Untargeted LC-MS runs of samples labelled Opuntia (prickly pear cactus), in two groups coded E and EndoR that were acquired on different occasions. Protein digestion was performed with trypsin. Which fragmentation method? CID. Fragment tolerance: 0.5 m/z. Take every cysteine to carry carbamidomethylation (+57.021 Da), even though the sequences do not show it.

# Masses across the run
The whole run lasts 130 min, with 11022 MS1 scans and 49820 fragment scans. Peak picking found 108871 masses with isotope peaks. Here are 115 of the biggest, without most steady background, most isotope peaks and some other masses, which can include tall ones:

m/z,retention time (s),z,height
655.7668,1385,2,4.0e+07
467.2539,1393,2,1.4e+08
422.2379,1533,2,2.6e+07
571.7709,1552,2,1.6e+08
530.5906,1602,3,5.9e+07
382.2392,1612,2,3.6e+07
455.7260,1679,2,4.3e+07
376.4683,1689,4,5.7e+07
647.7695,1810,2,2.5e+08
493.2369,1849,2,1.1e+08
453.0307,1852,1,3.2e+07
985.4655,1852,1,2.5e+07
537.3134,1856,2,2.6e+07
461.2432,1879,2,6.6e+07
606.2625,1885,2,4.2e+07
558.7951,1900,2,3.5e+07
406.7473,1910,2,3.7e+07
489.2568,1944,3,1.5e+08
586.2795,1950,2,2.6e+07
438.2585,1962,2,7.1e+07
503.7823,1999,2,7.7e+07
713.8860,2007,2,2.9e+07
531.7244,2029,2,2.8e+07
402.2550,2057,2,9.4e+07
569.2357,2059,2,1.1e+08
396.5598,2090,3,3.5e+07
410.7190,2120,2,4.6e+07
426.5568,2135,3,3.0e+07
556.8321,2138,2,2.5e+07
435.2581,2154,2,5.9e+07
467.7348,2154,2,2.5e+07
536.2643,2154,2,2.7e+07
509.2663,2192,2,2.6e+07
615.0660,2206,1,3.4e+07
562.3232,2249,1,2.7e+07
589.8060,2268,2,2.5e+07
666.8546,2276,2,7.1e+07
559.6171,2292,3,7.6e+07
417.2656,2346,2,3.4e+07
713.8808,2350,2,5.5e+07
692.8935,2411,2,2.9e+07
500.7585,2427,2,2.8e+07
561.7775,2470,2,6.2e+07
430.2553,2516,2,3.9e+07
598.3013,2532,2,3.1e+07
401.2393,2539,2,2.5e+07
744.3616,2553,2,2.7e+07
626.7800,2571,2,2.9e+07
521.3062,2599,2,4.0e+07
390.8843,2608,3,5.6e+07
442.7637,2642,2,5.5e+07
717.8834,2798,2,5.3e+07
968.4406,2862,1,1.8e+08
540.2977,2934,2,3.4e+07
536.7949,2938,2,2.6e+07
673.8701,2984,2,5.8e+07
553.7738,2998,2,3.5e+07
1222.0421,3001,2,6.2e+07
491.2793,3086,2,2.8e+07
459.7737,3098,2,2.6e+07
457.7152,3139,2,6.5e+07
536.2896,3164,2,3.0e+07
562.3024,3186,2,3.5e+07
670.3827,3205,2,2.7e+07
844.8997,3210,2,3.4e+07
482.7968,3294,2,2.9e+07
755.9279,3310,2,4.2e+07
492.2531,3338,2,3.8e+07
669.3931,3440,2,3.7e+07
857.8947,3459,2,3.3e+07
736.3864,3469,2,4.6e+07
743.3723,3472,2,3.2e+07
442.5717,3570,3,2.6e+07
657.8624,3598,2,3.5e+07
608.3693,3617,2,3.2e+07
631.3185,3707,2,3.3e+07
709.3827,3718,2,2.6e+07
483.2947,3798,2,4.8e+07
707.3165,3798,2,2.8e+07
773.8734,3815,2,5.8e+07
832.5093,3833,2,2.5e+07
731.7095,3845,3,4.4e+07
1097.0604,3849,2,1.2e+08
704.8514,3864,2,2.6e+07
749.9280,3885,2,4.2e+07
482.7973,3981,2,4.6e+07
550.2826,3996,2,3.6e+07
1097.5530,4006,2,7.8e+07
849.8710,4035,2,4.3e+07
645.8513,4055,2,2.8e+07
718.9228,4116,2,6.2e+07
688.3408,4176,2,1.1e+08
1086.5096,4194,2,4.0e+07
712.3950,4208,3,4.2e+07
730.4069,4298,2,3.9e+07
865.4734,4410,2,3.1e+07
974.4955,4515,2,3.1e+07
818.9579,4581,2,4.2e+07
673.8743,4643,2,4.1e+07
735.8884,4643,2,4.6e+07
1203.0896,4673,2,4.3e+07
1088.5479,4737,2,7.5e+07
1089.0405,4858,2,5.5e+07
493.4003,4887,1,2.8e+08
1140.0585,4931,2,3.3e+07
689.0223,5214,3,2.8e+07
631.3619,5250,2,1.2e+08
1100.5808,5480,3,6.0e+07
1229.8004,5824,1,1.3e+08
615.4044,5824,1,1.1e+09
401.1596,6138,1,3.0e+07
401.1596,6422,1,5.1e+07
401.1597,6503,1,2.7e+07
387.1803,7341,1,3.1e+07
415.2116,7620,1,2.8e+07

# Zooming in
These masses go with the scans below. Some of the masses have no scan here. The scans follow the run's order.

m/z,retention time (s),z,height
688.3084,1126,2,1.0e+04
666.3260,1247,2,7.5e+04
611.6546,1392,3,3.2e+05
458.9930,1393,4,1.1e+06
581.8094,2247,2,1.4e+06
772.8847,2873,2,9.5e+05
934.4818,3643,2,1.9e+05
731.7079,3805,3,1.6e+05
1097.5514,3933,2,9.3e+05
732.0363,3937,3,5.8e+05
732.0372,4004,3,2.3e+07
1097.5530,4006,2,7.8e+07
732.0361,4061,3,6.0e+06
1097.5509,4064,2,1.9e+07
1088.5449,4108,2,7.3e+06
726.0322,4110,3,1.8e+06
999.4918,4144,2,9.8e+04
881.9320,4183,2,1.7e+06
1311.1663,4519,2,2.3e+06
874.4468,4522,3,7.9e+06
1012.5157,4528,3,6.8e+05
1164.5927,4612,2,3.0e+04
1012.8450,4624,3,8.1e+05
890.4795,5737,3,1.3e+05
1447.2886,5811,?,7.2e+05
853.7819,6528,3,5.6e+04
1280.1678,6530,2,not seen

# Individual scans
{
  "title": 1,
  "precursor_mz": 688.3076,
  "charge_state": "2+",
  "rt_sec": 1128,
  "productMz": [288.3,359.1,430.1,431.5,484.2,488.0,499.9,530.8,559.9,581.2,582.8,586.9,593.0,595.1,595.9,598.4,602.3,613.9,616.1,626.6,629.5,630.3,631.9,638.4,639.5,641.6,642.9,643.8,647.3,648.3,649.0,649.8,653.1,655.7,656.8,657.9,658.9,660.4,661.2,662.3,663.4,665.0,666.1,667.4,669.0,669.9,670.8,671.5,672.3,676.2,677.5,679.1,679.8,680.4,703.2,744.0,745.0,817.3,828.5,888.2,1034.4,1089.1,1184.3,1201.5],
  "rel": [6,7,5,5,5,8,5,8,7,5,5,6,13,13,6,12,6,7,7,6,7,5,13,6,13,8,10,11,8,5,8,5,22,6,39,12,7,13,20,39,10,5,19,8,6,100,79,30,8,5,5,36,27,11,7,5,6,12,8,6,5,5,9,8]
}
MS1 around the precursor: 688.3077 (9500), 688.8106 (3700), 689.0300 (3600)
Ranking: {"GEENENSQEAIR": "99%"}
Peaks accounted for: 288.3: y2; 359.1: y3; 817.3: y7; 530.8: y9²⁺; 595.1: y10²⁺; 430.1: b4; 888.2: b8; 1201.5: b11; 598.4: y5-H2O; 679.1: parent-H2O²⁺

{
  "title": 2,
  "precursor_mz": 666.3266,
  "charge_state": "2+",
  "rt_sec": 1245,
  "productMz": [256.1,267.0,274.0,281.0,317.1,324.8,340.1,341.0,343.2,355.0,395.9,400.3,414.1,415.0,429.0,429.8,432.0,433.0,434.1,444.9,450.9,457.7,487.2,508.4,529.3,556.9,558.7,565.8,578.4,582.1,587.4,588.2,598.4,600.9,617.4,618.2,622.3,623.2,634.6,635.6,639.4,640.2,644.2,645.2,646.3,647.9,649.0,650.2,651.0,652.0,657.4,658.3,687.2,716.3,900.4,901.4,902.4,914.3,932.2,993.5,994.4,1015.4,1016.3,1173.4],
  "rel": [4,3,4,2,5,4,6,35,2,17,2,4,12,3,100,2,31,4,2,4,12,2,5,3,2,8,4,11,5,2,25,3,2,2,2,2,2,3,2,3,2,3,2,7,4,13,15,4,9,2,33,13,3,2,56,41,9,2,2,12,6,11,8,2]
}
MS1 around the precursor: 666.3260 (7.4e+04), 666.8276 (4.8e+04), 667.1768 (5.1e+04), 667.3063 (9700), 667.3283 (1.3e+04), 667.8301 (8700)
Ranking: {"SAGTDPSASASGPVK": "99%"}
Peaks accounted for: 343.2: y3; 400.3: y4; 487.2: y5; 645.2: y7; 716.3: y8; 900.4: y10; 450.9: y10²⁺; 1015.4: y11; 558.7: y12²⁺; 1173.4: y13; 587.4: y13²⁺; 317.1: b4; 432.0: b5; 687.2: b8; 932.2: b11; 414.1: b5-H2O; 914.3: b11-H2O; 657.4: parent-H2O²⁺; 433.0: b5+i; 646.3: y7+i; 901.4: y10+i; 1016.3: y11+i

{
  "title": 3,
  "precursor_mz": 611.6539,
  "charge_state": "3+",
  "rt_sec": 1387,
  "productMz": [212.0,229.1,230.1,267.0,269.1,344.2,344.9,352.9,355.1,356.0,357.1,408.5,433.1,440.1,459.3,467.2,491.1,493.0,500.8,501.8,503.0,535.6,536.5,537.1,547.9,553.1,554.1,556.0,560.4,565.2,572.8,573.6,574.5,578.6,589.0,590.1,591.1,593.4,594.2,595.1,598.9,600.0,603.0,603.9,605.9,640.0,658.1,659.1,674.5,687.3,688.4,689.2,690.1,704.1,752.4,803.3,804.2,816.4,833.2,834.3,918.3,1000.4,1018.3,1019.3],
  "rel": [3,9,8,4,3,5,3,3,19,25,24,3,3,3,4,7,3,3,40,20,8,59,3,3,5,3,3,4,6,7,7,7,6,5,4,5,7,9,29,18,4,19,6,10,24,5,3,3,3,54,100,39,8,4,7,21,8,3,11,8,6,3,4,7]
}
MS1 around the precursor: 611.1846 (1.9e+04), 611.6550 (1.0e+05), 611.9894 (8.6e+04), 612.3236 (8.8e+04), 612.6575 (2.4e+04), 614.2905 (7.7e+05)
Ranking: {"VETKPYDGQKPGTSGLR": "99%"}
Peaks accounted for: 687.3: y7; 500.8: y10²⁺; 640.0: y12²⁺; 688.4: y13²⁺; 752.4: y14²⁺; 803.3: y15²⁺; 535.6: y15³⁺; 229.1: b2; 833.2: b7; 1018.3: b9; 440.1: b4-H2O; 605.9: parent-H2O³⁺

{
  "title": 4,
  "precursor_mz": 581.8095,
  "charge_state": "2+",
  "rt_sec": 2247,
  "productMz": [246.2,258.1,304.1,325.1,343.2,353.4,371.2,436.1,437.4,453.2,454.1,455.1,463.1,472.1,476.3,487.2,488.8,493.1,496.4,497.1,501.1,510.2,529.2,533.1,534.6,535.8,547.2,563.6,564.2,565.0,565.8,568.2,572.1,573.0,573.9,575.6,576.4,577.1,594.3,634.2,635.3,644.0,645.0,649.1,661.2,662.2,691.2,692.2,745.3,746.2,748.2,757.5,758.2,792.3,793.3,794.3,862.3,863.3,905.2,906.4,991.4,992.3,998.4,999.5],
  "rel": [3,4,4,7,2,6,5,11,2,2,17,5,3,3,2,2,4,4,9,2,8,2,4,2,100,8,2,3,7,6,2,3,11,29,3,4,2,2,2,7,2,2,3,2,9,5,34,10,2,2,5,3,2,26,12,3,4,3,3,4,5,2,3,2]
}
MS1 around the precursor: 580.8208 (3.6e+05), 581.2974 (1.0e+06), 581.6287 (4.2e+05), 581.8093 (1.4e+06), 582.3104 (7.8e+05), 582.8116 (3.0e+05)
Ranking: {"EGAITGGPSFVK": "98%"}
Peaks accounted for: 246.2: y2; 634.2: y6; 691.2: y7; 792.3: y8; 258.1: b3; 371.2: b4; 472.1: b5; 529.2: b6; 463.1: y4-NH3; 454.1: b5-H2O; 568.2: b7-H2O; 998.4: b11-H2O; 343.2: a4; 501.1: a6; 573.0: parent-H2O²⁺; 455.1: b5-H2O+i; 635.3: y6+i; 692.2: y7+i; 793.3: y8+i; 999.5: b11-H2O+i

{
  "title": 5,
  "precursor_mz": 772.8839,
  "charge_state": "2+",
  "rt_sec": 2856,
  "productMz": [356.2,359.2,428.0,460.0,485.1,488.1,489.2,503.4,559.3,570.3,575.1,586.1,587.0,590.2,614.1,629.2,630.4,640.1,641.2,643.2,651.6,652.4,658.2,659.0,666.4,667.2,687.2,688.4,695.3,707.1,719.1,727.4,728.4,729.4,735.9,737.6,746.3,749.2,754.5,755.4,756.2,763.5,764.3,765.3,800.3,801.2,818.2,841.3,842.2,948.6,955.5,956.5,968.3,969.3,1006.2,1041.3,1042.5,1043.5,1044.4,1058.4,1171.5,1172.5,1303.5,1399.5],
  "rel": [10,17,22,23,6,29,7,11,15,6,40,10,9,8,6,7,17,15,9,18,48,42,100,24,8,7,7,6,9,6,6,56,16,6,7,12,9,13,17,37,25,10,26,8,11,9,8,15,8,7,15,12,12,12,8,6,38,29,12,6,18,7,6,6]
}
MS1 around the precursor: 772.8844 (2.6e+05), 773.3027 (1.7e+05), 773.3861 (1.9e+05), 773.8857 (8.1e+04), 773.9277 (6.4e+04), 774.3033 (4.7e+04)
Ranking: {"EIMESNNPAAELVK": "99%"}
Peaks accounted for: 359.2: y3; 488.1: y4; 559.3: y5; 630.4: y6; 727.4: y7; 841.3: y8; 955.5: y9; 1042.5: y10; 1171.5: y11; 586.1: y11²⁺; 651.6: y12²⁺; 590.2: b5; 818.2: b7; 485.1: b4-H2O; 687.2: b6-NH3; 800.3: b7-H2O; 968.3: b9-H2O; 489.2: y4+i; 728.4: y7+i; 842.2: y8+i; 956.5: y9+i; 1043.5: y10+i; 1172.5: y11+i

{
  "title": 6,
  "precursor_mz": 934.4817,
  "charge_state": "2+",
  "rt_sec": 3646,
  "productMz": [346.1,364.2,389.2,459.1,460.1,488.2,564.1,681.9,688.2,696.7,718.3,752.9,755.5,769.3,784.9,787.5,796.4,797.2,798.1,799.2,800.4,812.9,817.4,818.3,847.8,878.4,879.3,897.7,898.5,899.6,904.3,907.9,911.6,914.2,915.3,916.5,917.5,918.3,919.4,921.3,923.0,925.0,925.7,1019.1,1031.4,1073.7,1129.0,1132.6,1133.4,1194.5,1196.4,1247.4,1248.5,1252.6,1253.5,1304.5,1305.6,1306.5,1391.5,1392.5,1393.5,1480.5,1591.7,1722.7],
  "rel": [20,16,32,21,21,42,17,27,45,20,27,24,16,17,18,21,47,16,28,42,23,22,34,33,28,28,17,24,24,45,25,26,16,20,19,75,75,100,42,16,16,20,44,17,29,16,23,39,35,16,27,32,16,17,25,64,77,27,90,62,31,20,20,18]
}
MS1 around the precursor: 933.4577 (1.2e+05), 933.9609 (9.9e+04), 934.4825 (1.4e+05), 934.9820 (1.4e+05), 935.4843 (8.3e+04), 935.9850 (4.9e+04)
Ranking: {"IYSISGDTLTEEAVLEK": "99%"}
Peaks accounted for: 389.2: y3; 488.2: y4; 688.2: y6; 817.4: y7; 918.3: y8; 1031.4: y9; 1132.6: y10; 1247.4: y11; 1304.5: y12; 1391.5: y13; 696.7: y13²⁺; 752.9: y14²⁺; 1591.7: y15; 796.4: y15²⁺; 564.1: b5; 799.2: y7-H2O; 346.1: b3-H2O; 459.1: b4-H2O; 718.3: b7-H2O; 460.1: y8²⁺ or b4-NH3; 925.7: parent-H2O²⁺; 800.4: y7-H2O+i; 919.4: y8+i; 1133.4: y10+i; 1248.5: y11+i; 1392.5: y13+i

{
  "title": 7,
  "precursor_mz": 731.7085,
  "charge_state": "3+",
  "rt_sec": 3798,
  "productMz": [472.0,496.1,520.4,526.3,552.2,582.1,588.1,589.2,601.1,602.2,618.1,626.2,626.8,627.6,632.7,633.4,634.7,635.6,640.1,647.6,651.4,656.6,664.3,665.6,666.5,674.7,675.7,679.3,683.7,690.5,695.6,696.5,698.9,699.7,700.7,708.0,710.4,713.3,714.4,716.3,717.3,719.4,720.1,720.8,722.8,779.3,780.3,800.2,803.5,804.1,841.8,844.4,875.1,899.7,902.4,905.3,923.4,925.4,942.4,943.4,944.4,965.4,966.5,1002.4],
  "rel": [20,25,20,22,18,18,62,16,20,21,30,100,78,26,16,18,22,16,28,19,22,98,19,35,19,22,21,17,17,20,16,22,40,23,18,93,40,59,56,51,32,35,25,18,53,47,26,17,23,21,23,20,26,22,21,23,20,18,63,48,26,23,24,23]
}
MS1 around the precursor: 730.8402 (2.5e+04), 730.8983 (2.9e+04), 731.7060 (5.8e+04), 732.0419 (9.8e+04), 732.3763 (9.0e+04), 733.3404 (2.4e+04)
Ranking: {"QIGVNGPIYPYFQQGQLDR": "90%"}
Peaks accounted for: 588.1: y5; 716.3: y6; 844.4: y7; 626.2: y10²⁺; 708.0: y11²⁺; 779.3: b8; 942.4: b9; 520.4: b10²⁺; 803.5: b14²⁺; 589.2: y5+i; 780.3: b8+i; 943.4: b9+i

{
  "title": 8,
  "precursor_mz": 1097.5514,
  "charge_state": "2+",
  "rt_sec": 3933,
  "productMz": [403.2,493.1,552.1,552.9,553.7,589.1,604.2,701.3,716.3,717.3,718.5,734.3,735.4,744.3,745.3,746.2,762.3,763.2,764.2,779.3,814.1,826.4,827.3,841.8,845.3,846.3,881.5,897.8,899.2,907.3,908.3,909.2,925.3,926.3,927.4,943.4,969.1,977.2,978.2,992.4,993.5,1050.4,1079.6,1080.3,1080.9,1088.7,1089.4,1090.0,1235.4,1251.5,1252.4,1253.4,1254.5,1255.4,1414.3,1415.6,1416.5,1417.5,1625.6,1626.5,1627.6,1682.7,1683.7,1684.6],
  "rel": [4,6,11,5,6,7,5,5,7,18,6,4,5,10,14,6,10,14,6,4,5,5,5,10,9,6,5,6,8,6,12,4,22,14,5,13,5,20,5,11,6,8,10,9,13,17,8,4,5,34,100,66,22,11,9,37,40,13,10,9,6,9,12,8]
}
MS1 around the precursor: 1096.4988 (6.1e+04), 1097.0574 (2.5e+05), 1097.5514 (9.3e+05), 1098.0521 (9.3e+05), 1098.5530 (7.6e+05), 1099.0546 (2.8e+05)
Ranking: {"QIGVNGPIYPYFQQGQ[Deamidated]LDR": "70%", "QIGVNGPIYPYFQQ[Deamidated]GQLDR": "15%", "QIGVNGPIYPYFQ[Deamidated]QGQLDR": "10%"}
Localization is not certain.
Peaks accounted for (first sequence): 403.2: y3; 717.3: y6; 845.3: y7; 992.4: y8; 1252.4: y10; 1415.6: y11; 1625.6: y13; 1682.7: y14; 841.8: y14²⁺; 977.2: y17²⁺; 779.3: b8; 827.3: y7-H2O; 1235.4: y10-NH3; 552.1: b6-NH3; 762.3: b8-NH3; 925.3: b9-NH3; 1088.7: parent-H2O²⁺; 846.3: y7+i; 926.3: b9-NH3+i; 993.5: y8+i; 1253.4: y10+i; 1416.5: y11+i; 1626.5: y13+i

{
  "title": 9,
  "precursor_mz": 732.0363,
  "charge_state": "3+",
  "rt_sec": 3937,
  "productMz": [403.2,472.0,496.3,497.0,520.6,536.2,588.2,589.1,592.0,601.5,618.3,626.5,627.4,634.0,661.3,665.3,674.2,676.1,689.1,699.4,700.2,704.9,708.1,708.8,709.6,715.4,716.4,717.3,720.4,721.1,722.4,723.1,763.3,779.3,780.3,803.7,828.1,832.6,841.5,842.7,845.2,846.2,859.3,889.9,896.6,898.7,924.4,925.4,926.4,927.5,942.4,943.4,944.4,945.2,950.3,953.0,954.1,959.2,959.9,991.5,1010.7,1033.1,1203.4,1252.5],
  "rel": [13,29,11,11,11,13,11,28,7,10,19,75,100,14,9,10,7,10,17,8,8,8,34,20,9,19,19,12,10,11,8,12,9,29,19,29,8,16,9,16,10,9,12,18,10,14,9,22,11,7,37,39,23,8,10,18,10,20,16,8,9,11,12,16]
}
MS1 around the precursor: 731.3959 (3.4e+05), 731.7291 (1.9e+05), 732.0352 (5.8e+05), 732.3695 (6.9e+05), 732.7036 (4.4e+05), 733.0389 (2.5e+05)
Relative to scan 7, this peptide measures about 0.98 Da heavier. Recurring here: scan 7's b10²⁺, y5, y6, y10²⁺ and y11²⁺.
Ranking: {"QIGVN[Deamidated]GPIYPYFQQGQLDR": "80%", "Q[Deamidated]IGVNGPIYPYFQQGQLDR": "15%"}
Localization is not certain.
Peaks accounted for (first sequence): 403.2: y3; 588.2: y5; 716.4: y6; 991.5: y8; 626.5: y10²⁺; 708.1: y11²⁺; 841.5: y14²⁺; 943.4: b9; 520.6: b10²⁺; 1203.4: b11; 676.1: b12²⁺; 896.6: b16²⁺; 953.0: b17²⁺; 1010.7: b18²⁺; 763.3: b8-NH3; 496.3: y8²⁺ or b5-NH3; 803.7: b14²⁺ or y13-H2O²⁺; 832.6: b15²⁺ or y14-H2O²⁺; 944.4: b9+i

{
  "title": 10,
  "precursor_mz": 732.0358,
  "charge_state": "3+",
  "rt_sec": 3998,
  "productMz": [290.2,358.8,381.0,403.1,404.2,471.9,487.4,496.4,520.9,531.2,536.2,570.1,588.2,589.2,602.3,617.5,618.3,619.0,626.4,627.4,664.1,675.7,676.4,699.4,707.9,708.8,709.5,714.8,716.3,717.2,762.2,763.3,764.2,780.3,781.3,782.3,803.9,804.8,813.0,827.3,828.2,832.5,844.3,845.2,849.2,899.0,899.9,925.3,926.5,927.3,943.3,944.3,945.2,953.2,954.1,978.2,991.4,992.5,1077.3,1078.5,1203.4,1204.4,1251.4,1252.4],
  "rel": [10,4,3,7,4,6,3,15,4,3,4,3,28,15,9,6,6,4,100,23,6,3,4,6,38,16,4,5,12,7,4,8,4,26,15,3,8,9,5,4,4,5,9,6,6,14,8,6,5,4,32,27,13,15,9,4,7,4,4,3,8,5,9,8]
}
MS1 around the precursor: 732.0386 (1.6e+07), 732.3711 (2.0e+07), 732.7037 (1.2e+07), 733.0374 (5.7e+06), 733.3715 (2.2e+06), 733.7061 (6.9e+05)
Compared with scan 7, the neutral mass is about 0.98 Da heavier. Shared peaks include scan 7's y5, y6, y7, y10²⁺ and y11²⁺.
Ranking: {"QIGVN[Deamidated]GPIYPYFQQGQLDR": "95%"}
Peaks accounted for: 290.2: y2; 403.1: y3; 531.2: y4; 588.2: y5; 716.3: y6; 844.3: y7; 991.4: y8; 496.4: y8²⁺; 1251.4: y10; 626.4: y10²⁺; 707.9: y11²⁺; 813.0: y13²⁺; 899.0: y15²⁺; 780.3: b8; 943.3: b9; 602.3: b11²⁺; 675.7: b12²⁺; 953.2: b17²⁺; 827.3: y7-NH3; 762.2: b8-H2O; 763.3: b8-NH3; 717.2: y6+i; 781.3: b8+i; 845.2: y7+i; 992.5: y8+i; 1252.4: y10+i

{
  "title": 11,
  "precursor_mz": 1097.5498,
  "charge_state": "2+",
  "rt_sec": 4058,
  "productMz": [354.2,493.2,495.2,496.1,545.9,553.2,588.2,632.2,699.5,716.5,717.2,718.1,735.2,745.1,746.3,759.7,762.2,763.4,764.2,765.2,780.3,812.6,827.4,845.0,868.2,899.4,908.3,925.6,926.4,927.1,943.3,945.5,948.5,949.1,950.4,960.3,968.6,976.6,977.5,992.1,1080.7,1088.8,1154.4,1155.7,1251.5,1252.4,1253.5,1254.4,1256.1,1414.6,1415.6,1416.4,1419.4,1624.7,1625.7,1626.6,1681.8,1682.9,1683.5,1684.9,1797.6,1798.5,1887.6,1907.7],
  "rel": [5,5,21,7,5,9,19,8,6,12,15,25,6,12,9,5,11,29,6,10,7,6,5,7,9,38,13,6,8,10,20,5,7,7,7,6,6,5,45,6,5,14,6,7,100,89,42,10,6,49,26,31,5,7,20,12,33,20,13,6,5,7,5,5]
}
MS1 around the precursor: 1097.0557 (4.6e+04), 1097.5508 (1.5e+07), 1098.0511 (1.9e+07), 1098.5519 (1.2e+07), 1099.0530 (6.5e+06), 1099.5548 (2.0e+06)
Same neutral mass as scan 10, at another charge. The peaks in common include that scan's b8, b9, y5, y6, y10 and y15²⁺.
Ranking: {"QIGVN[Deamidated]GPIYPYFQQGQLDR": "90%"}
Peaks accounted for: 588.2: y5; 716.5: y6; 1154.4: y9; 1251.5: y10; 1414.6: y11; 1624.7: y13; 1681.8: y14; 899.4: y15²⁺; 948.5: y16²⁺; 780.3: b8; 943.3: b9; 827.4: y7-NH3; 495.2: b5-H2O; 553.2: b6-NH3; 763.4: b8-NH3; 926.4: b9-NH3; 764.2: b8-NH3+i; 1252.4: y10+i; 1415.6: y11+i; 1682.9: y14+i

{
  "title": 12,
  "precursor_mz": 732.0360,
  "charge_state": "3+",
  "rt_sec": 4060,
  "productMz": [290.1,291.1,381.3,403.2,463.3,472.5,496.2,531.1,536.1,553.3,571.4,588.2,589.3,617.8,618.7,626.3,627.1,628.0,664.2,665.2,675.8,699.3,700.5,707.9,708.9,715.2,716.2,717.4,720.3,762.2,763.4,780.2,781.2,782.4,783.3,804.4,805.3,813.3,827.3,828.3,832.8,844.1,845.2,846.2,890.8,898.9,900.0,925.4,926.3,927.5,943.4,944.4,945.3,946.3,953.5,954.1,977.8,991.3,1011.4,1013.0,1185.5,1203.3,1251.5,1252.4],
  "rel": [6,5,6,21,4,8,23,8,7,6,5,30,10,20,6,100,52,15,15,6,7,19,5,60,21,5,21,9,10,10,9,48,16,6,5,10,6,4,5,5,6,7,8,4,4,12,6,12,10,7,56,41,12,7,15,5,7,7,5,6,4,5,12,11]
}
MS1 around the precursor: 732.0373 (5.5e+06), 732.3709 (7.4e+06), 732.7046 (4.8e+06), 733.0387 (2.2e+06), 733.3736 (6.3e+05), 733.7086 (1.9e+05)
Same precursor as scan 10. Shared peaks include scan 10's y4, y5, y6, y8, y10, y10²⁺, y11²⁺ and y15²⁺.
Ranking: {"QIGVN[Deamidated]GPIYPYFQQGQLDR": "95%"}
Peaks accounted for: 290.1: y2; 403.2: y3; 531.1: y4; 588.2: y5; 716.2: y6; 991.3: y8; 1251.5: y10; 626.3: y10²⁺; 707.9: y11²⁺; 898.9: y15²⁺; 780.2: b8; 943.4: b9; 472.5: b9²⁺; 675.8: b12²⁺; 827.3: y7-NH3; 762.2: b8-H2O; 925.4: b9-H2O; 463.3: b9-H2O²⁺; 1185.5: b11-H2O; 496.2: y8²⁺ or b5-NH3; 589.3: y5+i; 717.4: y6+i; 781.2: b8+i; 944.4: b9+i; 1252.4: y10+i

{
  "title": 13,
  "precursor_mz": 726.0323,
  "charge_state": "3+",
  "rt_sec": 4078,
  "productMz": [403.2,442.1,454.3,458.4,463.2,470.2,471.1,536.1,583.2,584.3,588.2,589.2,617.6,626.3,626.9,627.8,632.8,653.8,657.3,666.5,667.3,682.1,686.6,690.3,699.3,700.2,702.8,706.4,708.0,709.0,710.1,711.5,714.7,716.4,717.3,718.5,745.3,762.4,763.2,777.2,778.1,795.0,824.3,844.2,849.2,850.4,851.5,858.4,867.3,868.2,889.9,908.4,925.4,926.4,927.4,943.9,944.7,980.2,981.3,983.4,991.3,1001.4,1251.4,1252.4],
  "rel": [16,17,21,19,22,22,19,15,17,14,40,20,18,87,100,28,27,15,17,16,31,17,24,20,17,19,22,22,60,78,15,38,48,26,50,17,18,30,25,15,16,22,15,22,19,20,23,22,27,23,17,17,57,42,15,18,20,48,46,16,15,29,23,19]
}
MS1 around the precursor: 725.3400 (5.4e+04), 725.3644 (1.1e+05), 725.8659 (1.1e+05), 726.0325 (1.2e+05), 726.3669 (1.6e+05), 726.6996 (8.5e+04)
Relative to scan 7, this peptide measures about 17.03 Da lighter. The peaks in common include that scan's y5, y6, y7, y10²⁺ and y11²⁺. Shifted by that mass, divided by the ion's charge: that scan's b8 to 762.4, b9 to 925.4, b14²⁺ to 795.0.
Ranking: {"[Gln->pyro-Glu]-QIGVNGPIYPYFQQGQLDR": "90%"}
Peaks accounted for: 403.2: y3; 588.2: y5; 716.4: y6; 844.2: y7; 991.3: y8; 626.3: y10²⁺; 708.0: y11²⁺; 762.4: b8; 925.4: b9; 463.2: b9²⁺; 667.3: b12²⁺; 795.0: b14²⁺; 943.9: b17²⁺; 1001.4: b18²⁺; 745.3: b8-NH3; 454.3: b9-H2O²⁺; 589.2: y5+i; 926.4: b9+i

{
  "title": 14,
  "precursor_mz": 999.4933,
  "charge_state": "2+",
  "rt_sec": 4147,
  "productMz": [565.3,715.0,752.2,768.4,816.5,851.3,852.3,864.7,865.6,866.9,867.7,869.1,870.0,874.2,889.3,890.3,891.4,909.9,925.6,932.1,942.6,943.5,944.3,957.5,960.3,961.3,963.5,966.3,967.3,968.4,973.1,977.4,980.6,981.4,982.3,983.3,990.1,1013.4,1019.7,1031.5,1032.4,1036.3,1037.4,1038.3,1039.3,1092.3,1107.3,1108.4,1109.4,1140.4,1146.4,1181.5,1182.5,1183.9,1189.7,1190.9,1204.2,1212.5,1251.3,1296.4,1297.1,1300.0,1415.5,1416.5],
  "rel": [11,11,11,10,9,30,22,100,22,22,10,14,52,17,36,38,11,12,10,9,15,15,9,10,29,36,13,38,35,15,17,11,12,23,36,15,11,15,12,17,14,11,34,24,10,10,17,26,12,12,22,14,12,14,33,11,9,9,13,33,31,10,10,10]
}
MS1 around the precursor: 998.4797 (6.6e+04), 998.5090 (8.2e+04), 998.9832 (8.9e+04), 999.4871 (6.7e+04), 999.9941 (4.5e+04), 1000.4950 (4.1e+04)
Ranking: {"EGALLVYTLADPSMAASCK at M+1": "60%", "something unlisted": "40%"}
Peaks accounted for: 851.3: y8; 966.3: y9; 1037.4: y10; 1031.5: b10; 565.3: b6-H2O; 1013.4: b10-H2O; 990.1: parent-H2O²⁺; 1038.3: y10+i

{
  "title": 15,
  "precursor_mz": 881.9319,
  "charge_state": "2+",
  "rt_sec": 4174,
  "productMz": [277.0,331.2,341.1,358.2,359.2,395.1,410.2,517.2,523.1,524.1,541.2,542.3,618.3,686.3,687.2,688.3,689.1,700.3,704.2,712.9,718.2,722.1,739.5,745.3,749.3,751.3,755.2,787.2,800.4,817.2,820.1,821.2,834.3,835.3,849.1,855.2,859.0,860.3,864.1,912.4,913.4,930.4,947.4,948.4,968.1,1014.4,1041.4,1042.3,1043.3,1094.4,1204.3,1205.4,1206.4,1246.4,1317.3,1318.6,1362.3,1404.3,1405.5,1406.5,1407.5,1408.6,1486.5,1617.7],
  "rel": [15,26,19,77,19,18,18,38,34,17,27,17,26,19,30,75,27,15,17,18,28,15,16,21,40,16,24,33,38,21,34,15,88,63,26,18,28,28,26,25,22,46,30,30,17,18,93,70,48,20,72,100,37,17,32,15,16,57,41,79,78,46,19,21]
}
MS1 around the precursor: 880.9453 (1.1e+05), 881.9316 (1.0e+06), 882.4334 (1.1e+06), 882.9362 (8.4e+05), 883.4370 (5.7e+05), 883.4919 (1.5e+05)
Ranking: {"STGISLYYEMTDAALK": "99%"}
Peaks accounted for: 331.2: y3; 517.2: y5; 618.3: y6; 749.3: y7; 1041.4: y9; 1204.3: y10; 1317.3: y11; 1404.3: y12; 722.1: b7; 1014.4: b9; 1246.4: b11; 860.3: y8-H2O; 341.1: b4-H2O; 541.2: b6-H2O; 704.2: b7-H2O; 1042.3: y9+i; 1405.5: y12+i

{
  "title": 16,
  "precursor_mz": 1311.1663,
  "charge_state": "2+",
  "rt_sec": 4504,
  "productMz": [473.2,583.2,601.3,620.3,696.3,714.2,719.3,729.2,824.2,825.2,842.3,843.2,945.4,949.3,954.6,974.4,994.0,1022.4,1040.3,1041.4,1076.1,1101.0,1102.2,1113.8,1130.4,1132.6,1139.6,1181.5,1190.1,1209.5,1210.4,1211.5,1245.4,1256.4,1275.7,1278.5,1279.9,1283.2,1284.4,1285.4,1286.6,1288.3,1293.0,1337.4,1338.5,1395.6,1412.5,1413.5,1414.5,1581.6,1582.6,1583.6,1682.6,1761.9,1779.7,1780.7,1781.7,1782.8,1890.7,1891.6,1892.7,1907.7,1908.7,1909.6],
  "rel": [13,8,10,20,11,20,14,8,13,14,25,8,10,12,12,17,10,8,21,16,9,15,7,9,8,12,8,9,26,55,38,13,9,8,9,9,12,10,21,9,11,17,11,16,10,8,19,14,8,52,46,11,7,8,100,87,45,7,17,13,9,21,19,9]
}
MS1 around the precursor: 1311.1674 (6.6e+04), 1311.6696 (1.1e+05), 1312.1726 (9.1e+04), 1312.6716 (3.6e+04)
Ranking: {"IETQEIQPTPFQPYTEVFGIQR": "99%"}
Peaks accounted for: 473.2: y4; 620.3: y5; 719.3: y6; 949.3: y8; 1209.5: y10; 1337.4: y11; 1581.6: y13; 1682.6: y14; 1779.7: y15; 1907.7: y16; 954.6: y16²⁺; 1139.6: y19²⁺; 1190.1: y20²⁺; 601.3: b5; 714.2: b6; 842.3: b7; 1040.3: b9; 1284.4: b11; 1412.5: b12; 1130.4: y19-H2O²⁺; 583.2: b5-H2O; 696.3: b6-H2O; 824.2: b7-H2O; 825.2: b7-NH3; 1022.4: b9-H2O; 1395.6: b12-NH3; 1256.4: a11; 843.2: b7+i; 1041.4: b9+i; 1210.4: y10+i; 1285.4: b11+i; 1338.5: y11+i; 1413.5: b12+i; 1582.6: y13+i; 1780.7: y15+i; 1908.7: y16+i

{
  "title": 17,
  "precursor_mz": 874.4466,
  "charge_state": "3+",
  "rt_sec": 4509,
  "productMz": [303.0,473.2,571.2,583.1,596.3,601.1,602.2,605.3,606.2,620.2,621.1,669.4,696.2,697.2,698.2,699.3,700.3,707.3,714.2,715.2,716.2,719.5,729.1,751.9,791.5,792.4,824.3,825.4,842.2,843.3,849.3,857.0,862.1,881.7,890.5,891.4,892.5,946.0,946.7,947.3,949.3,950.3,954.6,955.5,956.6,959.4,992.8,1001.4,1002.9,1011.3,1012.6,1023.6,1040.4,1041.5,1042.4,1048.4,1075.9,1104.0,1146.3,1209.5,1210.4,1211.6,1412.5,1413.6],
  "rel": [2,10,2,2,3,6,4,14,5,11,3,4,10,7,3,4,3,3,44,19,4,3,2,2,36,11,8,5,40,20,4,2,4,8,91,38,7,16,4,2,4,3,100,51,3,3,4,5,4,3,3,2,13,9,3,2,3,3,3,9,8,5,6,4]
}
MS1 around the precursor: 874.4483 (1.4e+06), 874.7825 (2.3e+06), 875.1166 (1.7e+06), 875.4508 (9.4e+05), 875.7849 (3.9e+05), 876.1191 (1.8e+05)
Same neutral mass as scan 16, in a different charge state and at about the same time. Recurring here: that scan's b7, b9, b12, y4, y5, y8, y10 and y16²⁺.
Ranking: {"IETQEIQPTPFQPYTEVFGIQR": "99%"}
Peaks accounted for: 303.0: y2; 473.2: y4; 620.2: y5; 949.3: y8; 1209.5: y10; 605.3: y10²⁺; 669.4: y11²⁺; 791.5: y13²⁺; 890.5: y15²⁺; 954.6: y16²⁺; 601.1: b5; 714.2: b6; 842.2: b7; 1040.4: b9; 1412.5: b12; 1001.4: b17²⁺; 583.1: b5-H2O; 696.2: b6-H2O; 824.3: b7-H2O; 881.7: y15-NH3²⁺ or y15-H2O²⁺; 621.1: y5+i; 715.2: b6+i; 825.4: b7-H2O+i; 843.3: b7+i; 1041.5: b9+i; 1210.4: y10+i; 1413.6: b12+i

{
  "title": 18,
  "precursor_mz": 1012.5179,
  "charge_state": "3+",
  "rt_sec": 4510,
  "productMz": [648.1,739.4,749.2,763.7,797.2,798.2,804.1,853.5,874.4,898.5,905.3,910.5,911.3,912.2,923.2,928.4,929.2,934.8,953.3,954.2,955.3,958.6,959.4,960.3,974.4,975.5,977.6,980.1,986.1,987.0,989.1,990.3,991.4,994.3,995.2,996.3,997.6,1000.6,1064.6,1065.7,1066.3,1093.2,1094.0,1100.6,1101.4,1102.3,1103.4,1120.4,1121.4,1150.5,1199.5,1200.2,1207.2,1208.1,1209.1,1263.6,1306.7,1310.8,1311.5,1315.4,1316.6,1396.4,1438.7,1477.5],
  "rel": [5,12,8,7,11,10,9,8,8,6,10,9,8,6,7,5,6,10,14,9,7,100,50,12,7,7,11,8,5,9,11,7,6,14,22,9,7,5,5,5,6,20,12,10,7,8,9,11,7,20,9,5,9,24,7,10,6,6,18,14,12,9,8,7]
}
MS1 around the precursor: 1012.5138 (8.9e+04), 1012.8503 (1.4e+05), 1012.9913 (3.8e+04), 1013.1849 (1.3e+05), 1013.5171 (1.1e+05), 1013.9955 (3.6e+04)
Ranking: {"YAATSQDNGLVPIVEPEILLDGEHGIER": "90%"}
Peaks accounted for: 797.2: y7; 739.4: y13²⁺; 804.1: y14²⁺; 853.5: y15²⁺; 910.5: y16²⁺; 958.6: y17²⁺; 1064.6: y19²⁺; 1093.2: y20²⁺; 1150.5: y21²⁺; 1315.4: y24²⁺; 934.8: y26³⁺; 1103.4: b11-NH3; 1199.5: b12-H2O; 1120.4: b11 or b21²⁺

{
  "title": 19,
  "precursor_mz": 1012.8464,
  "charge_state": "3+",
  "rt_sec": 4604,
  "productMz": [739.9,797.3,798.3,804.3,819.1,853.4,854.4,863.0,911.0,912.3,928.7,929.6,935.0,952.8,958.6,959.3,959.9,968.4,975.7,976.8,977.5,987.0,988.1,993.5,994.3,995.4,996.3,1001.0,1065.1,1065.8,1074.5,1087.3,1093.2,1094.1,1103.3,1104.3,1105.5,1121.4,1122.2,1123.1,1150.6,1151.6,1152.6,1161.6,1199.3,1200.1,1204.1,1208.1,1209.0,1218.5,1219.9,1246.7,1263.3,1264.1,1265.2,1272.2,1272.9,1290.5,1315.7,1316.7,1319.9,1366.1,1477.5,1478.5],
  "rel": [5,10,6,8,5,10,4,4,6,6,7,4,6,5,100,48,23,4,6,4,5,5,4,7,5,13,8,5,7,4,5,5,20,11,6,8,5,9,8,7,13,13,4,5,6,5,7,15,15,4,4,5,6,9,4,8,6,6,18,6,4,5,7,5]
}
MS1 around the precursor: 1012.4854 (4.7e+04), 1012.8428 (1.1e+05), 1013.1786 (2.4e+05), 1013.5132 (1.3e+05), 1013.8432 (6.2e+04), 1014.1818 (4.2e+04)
Relative to scan 18, this peptide measures about 0.99 Da heavier. Recurring here: scan 18's y7, y14²⁺, y15²⁺, y17²⁺, y20²⁺, y21²⁺ and y24²⁺.
Ranking: {"YAATSQDN[Deamidated]GLVPIVEPEILLDGEHGIER": "98%"}
Peaks accounted for: 797.3: y7; 912.3: y8; 804.3: y14²⁺; 853.4: y15²⁺; 958.6: y17²⁺; 1093.2: y20²⁺; 1150.6: y21²⁺; 1208.1: y22²⁺; 1272.2: y23²⁺; 1315.7: y24²⁺; 1366.1: y25²⁺; 1121.4: b11; 1218.5: b12; 798.3: y7+i

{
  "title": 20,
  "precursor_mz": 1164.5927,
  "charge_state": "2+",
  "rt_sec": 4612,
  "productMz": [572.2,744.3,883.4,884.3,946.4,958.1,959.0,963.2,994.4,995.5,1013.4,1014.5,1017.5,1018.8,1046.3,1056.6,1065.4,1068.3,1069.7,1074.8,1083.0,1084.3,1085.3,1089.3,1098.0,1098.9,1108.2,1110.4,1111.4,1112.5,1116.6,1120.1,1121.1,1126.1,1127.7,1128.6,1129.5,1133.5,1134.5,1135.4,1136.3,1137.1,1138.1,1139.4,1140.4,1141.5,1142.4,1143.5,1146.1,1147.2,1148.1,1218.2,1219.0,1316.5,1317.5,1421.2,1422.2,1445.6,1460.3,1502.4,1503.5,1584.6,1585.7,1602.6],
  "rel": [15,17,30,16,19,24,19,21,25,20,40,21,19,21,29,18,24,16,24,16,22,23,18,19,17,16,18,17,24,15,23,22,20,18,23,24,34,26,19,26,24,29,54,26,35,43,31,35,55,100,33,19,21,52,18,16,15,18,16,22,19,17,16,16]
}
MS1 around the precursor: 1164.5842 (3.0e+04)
Ranking: {"VVITGTGVVSVFGNDPDVFYDK": "45%", "something unlisted": "55%"}
Peaks accounted for: 572.2: y4; 883.4: y7; 1316.5: y11; 884.3: y7+i; 1317.5: y11+i

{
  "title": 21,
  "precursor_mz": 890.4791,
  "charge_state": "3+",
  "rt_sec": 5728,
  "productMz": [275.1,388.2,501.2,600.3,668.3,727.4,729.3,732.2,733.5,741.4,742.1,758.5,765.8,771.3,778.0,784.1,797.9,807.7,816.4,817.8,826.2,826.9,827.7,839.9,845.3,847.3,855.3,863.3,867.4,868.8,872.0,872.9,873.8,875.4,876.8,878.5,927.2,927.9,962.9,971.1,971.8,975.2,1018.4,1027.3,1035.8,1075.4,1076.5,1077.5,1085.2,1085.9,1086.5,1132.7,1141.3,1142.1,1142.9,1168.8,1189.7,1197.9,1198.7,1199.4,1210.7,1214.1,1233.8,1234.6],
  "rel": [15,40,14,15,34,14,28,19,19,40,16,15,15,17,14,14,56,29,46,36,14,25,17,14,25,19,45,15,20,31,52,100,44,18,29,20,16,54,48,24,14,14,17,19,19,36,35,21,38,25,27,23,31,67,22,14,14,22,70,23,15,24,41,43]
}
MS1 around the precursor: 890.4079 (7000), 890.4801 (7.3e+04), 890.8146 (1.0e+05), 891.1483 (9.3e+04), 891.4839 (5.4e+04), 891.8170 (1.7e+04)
Ranking: {"EISALEGVVEHGLFLGMASEVIIAGK": "99%"}
Peaks accounted for: 275.1: y3; 388.2: y4; 501.2: y5; 600.3: y6; 729.3: y7; 816.4: y8; 1018.4: y10; 1075.4: y11; 1214.1: y24²⁺; 1027.3: b10; 741.4: b14²⁺; 797.9: b15²⁺; 826.9: b16²⁺; 927.9: b18²⁺; 971.1: b19²⁺; 1035.8: b20²⁺; 1085.2: b21²⁺; 1141.3: b22²⁺; 1197.9: b23²⁺; 1233.8: b24²⁺; 732.2: b14-H2O²⁺; 1132.7: b22-H2O²⁺; 668.3: y13²⁺ or b13²⁺

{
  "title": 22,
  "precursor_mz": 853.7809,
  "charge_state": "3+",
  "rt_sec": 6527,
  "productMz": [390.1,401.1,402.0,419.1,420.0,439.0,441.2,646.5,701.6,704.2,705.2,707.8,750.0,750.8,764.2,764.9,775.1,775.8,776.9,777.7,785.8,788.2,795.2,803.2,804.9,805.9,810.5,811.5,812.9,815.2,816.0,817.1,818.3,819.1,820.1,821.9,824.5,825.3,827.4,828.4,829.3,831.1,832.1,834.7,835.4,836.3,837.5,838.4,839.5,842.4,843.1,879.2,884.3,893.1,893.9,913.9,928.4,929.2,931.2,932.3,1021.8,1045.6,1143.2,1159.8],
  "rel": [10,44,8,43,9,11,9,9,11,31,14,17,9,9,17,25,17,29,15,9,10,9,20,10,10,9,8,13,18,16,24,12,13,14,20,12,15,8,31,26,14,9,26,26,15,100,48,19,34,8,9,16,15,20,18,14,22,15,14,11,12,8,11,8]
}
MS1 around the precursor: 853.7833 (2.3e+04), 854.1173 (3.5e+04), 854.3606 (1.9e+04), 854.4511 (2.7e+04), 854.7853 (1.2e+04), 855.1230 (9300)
Ranking: {"WAM[Oxidation]LATLGAIAVEALTGVAWQDAGK": "90%"}
Peaks accounted for: 390.1: y4; 704.2: y6; 775.1: y7; 803.2: b7; 707.8: b14²⁺; 764.2: b15²⁺; 893.1: b18²⁺; 928.4: b19²⁺; 842.4: b8-H2O; 815.2: b16²⁺ or y16²⁺; 931.2: y9 or b9; 1021.8: y21²⁺ or b20²⁺; 705.2: y6+i

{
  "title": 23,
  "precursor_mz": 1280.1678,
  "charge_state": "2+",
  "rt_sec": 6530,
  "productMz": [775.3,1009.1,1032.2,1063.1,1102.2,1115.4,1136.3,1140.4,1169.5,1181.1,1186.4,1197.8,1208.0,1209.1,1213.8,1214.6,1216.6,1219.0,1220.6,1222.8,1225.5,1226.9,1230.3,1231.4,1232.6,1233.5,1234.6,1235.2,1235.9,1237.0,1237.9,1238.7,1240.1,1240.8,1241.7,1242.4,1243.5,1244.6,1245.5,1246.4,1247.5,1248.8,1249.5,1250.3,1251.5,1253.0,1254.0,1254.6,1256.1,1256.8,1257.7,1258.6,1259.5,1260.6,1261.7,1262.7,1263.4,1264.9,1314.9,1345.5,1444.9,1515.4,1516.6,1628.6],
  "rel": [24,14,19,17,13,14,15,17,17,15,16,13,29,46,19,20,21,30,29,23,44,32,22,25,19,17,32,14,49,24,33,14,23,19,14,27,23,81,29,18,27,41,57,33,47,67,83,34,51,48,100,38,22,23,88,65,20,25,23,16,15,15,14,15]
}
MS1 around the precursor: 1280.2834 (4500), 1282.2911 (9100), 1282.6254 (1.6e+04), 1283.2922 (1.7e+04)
Ranking: {"WAM[Oxidation]LATLGAIAVEALTGVAWQDAGK": "90%"}
Peaks accounted for: 775.3: y7; 1216.6: y12; 1345.5: y13; 1444.9: y14; 1115.4: b11; 1214.6: b12

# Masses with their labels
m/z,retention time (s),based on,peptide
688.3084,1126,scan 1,GEENENSQEAIR
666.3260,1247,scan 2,SAGTDPSASASGPVK
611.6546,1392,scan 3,VETKPYDGQKPGTSGLR
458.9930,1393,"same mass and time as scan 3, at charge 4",VETKPYDGQKPGTSGLR
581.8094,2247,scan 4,EGAITGGPSFVK
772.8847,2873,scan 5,EIMESNNPAAELVK
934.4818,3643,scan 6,IYSISGDTLTEEAVLEK
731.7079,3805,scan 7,QIGVNGPIYPYFQQGQLDR
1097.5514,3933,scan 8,QIGVNGPIYPYFQQGQ[Deamidated]LDR (site uncertain)
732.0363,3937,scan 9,QIGVN[Deamidated]GPIYPYFQQGQLDR (site uncertain)
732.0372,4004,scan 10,QIGVN[Deamidated]GPIYPYFQQGQLDR
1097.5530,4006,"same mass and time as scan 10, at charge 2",QIGVN[Deamidated]GPIYPYFQQGQLDR
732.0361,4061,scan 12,QIGVN[Deamidated]GPIYPYFQQGQLDR
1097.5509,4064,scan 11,QIGVN[Deamidated]GPIYPYFQQGQLDR
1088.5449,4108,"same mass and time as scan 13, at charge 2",[Gln->pyro-Glu]-QIGVNGPIYPYFQQGQLDR
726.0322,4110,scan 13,[Gln->pyro-Glu]-QIGVNGPIYPYFQQGQLDR
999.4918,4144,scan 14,EGALLVYTLADPSMAASCK at M+1 (uncertain)
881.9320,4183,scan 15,STGISLYYEMTDAALK
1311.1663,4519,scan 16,IETQEIQPTPFQPYTEVFGIQR
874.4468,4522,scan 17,IETQEIQPTPFQPYTEVFGIQR
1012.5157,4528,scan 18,YAATSQDNGLVPIVEPEILLDGEHGIER
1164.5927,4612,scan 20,VVITGTGVVSVFGNDPDVFYDK (only a guess)
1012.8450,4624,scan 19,YAATSQDN[Deamidated]GLVPIVEPEILLDGEHGIER
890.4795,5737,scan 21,EISALEGVVEHGLFLGMASEVIIAGK
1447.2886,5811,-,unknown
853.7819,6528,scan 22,WAM[Oxidation]LATLGAIAVEALTGVAWQDAGK
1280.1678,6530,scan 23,WAM[Oxidation]LATLGAIAVEALTGVAWQDAGK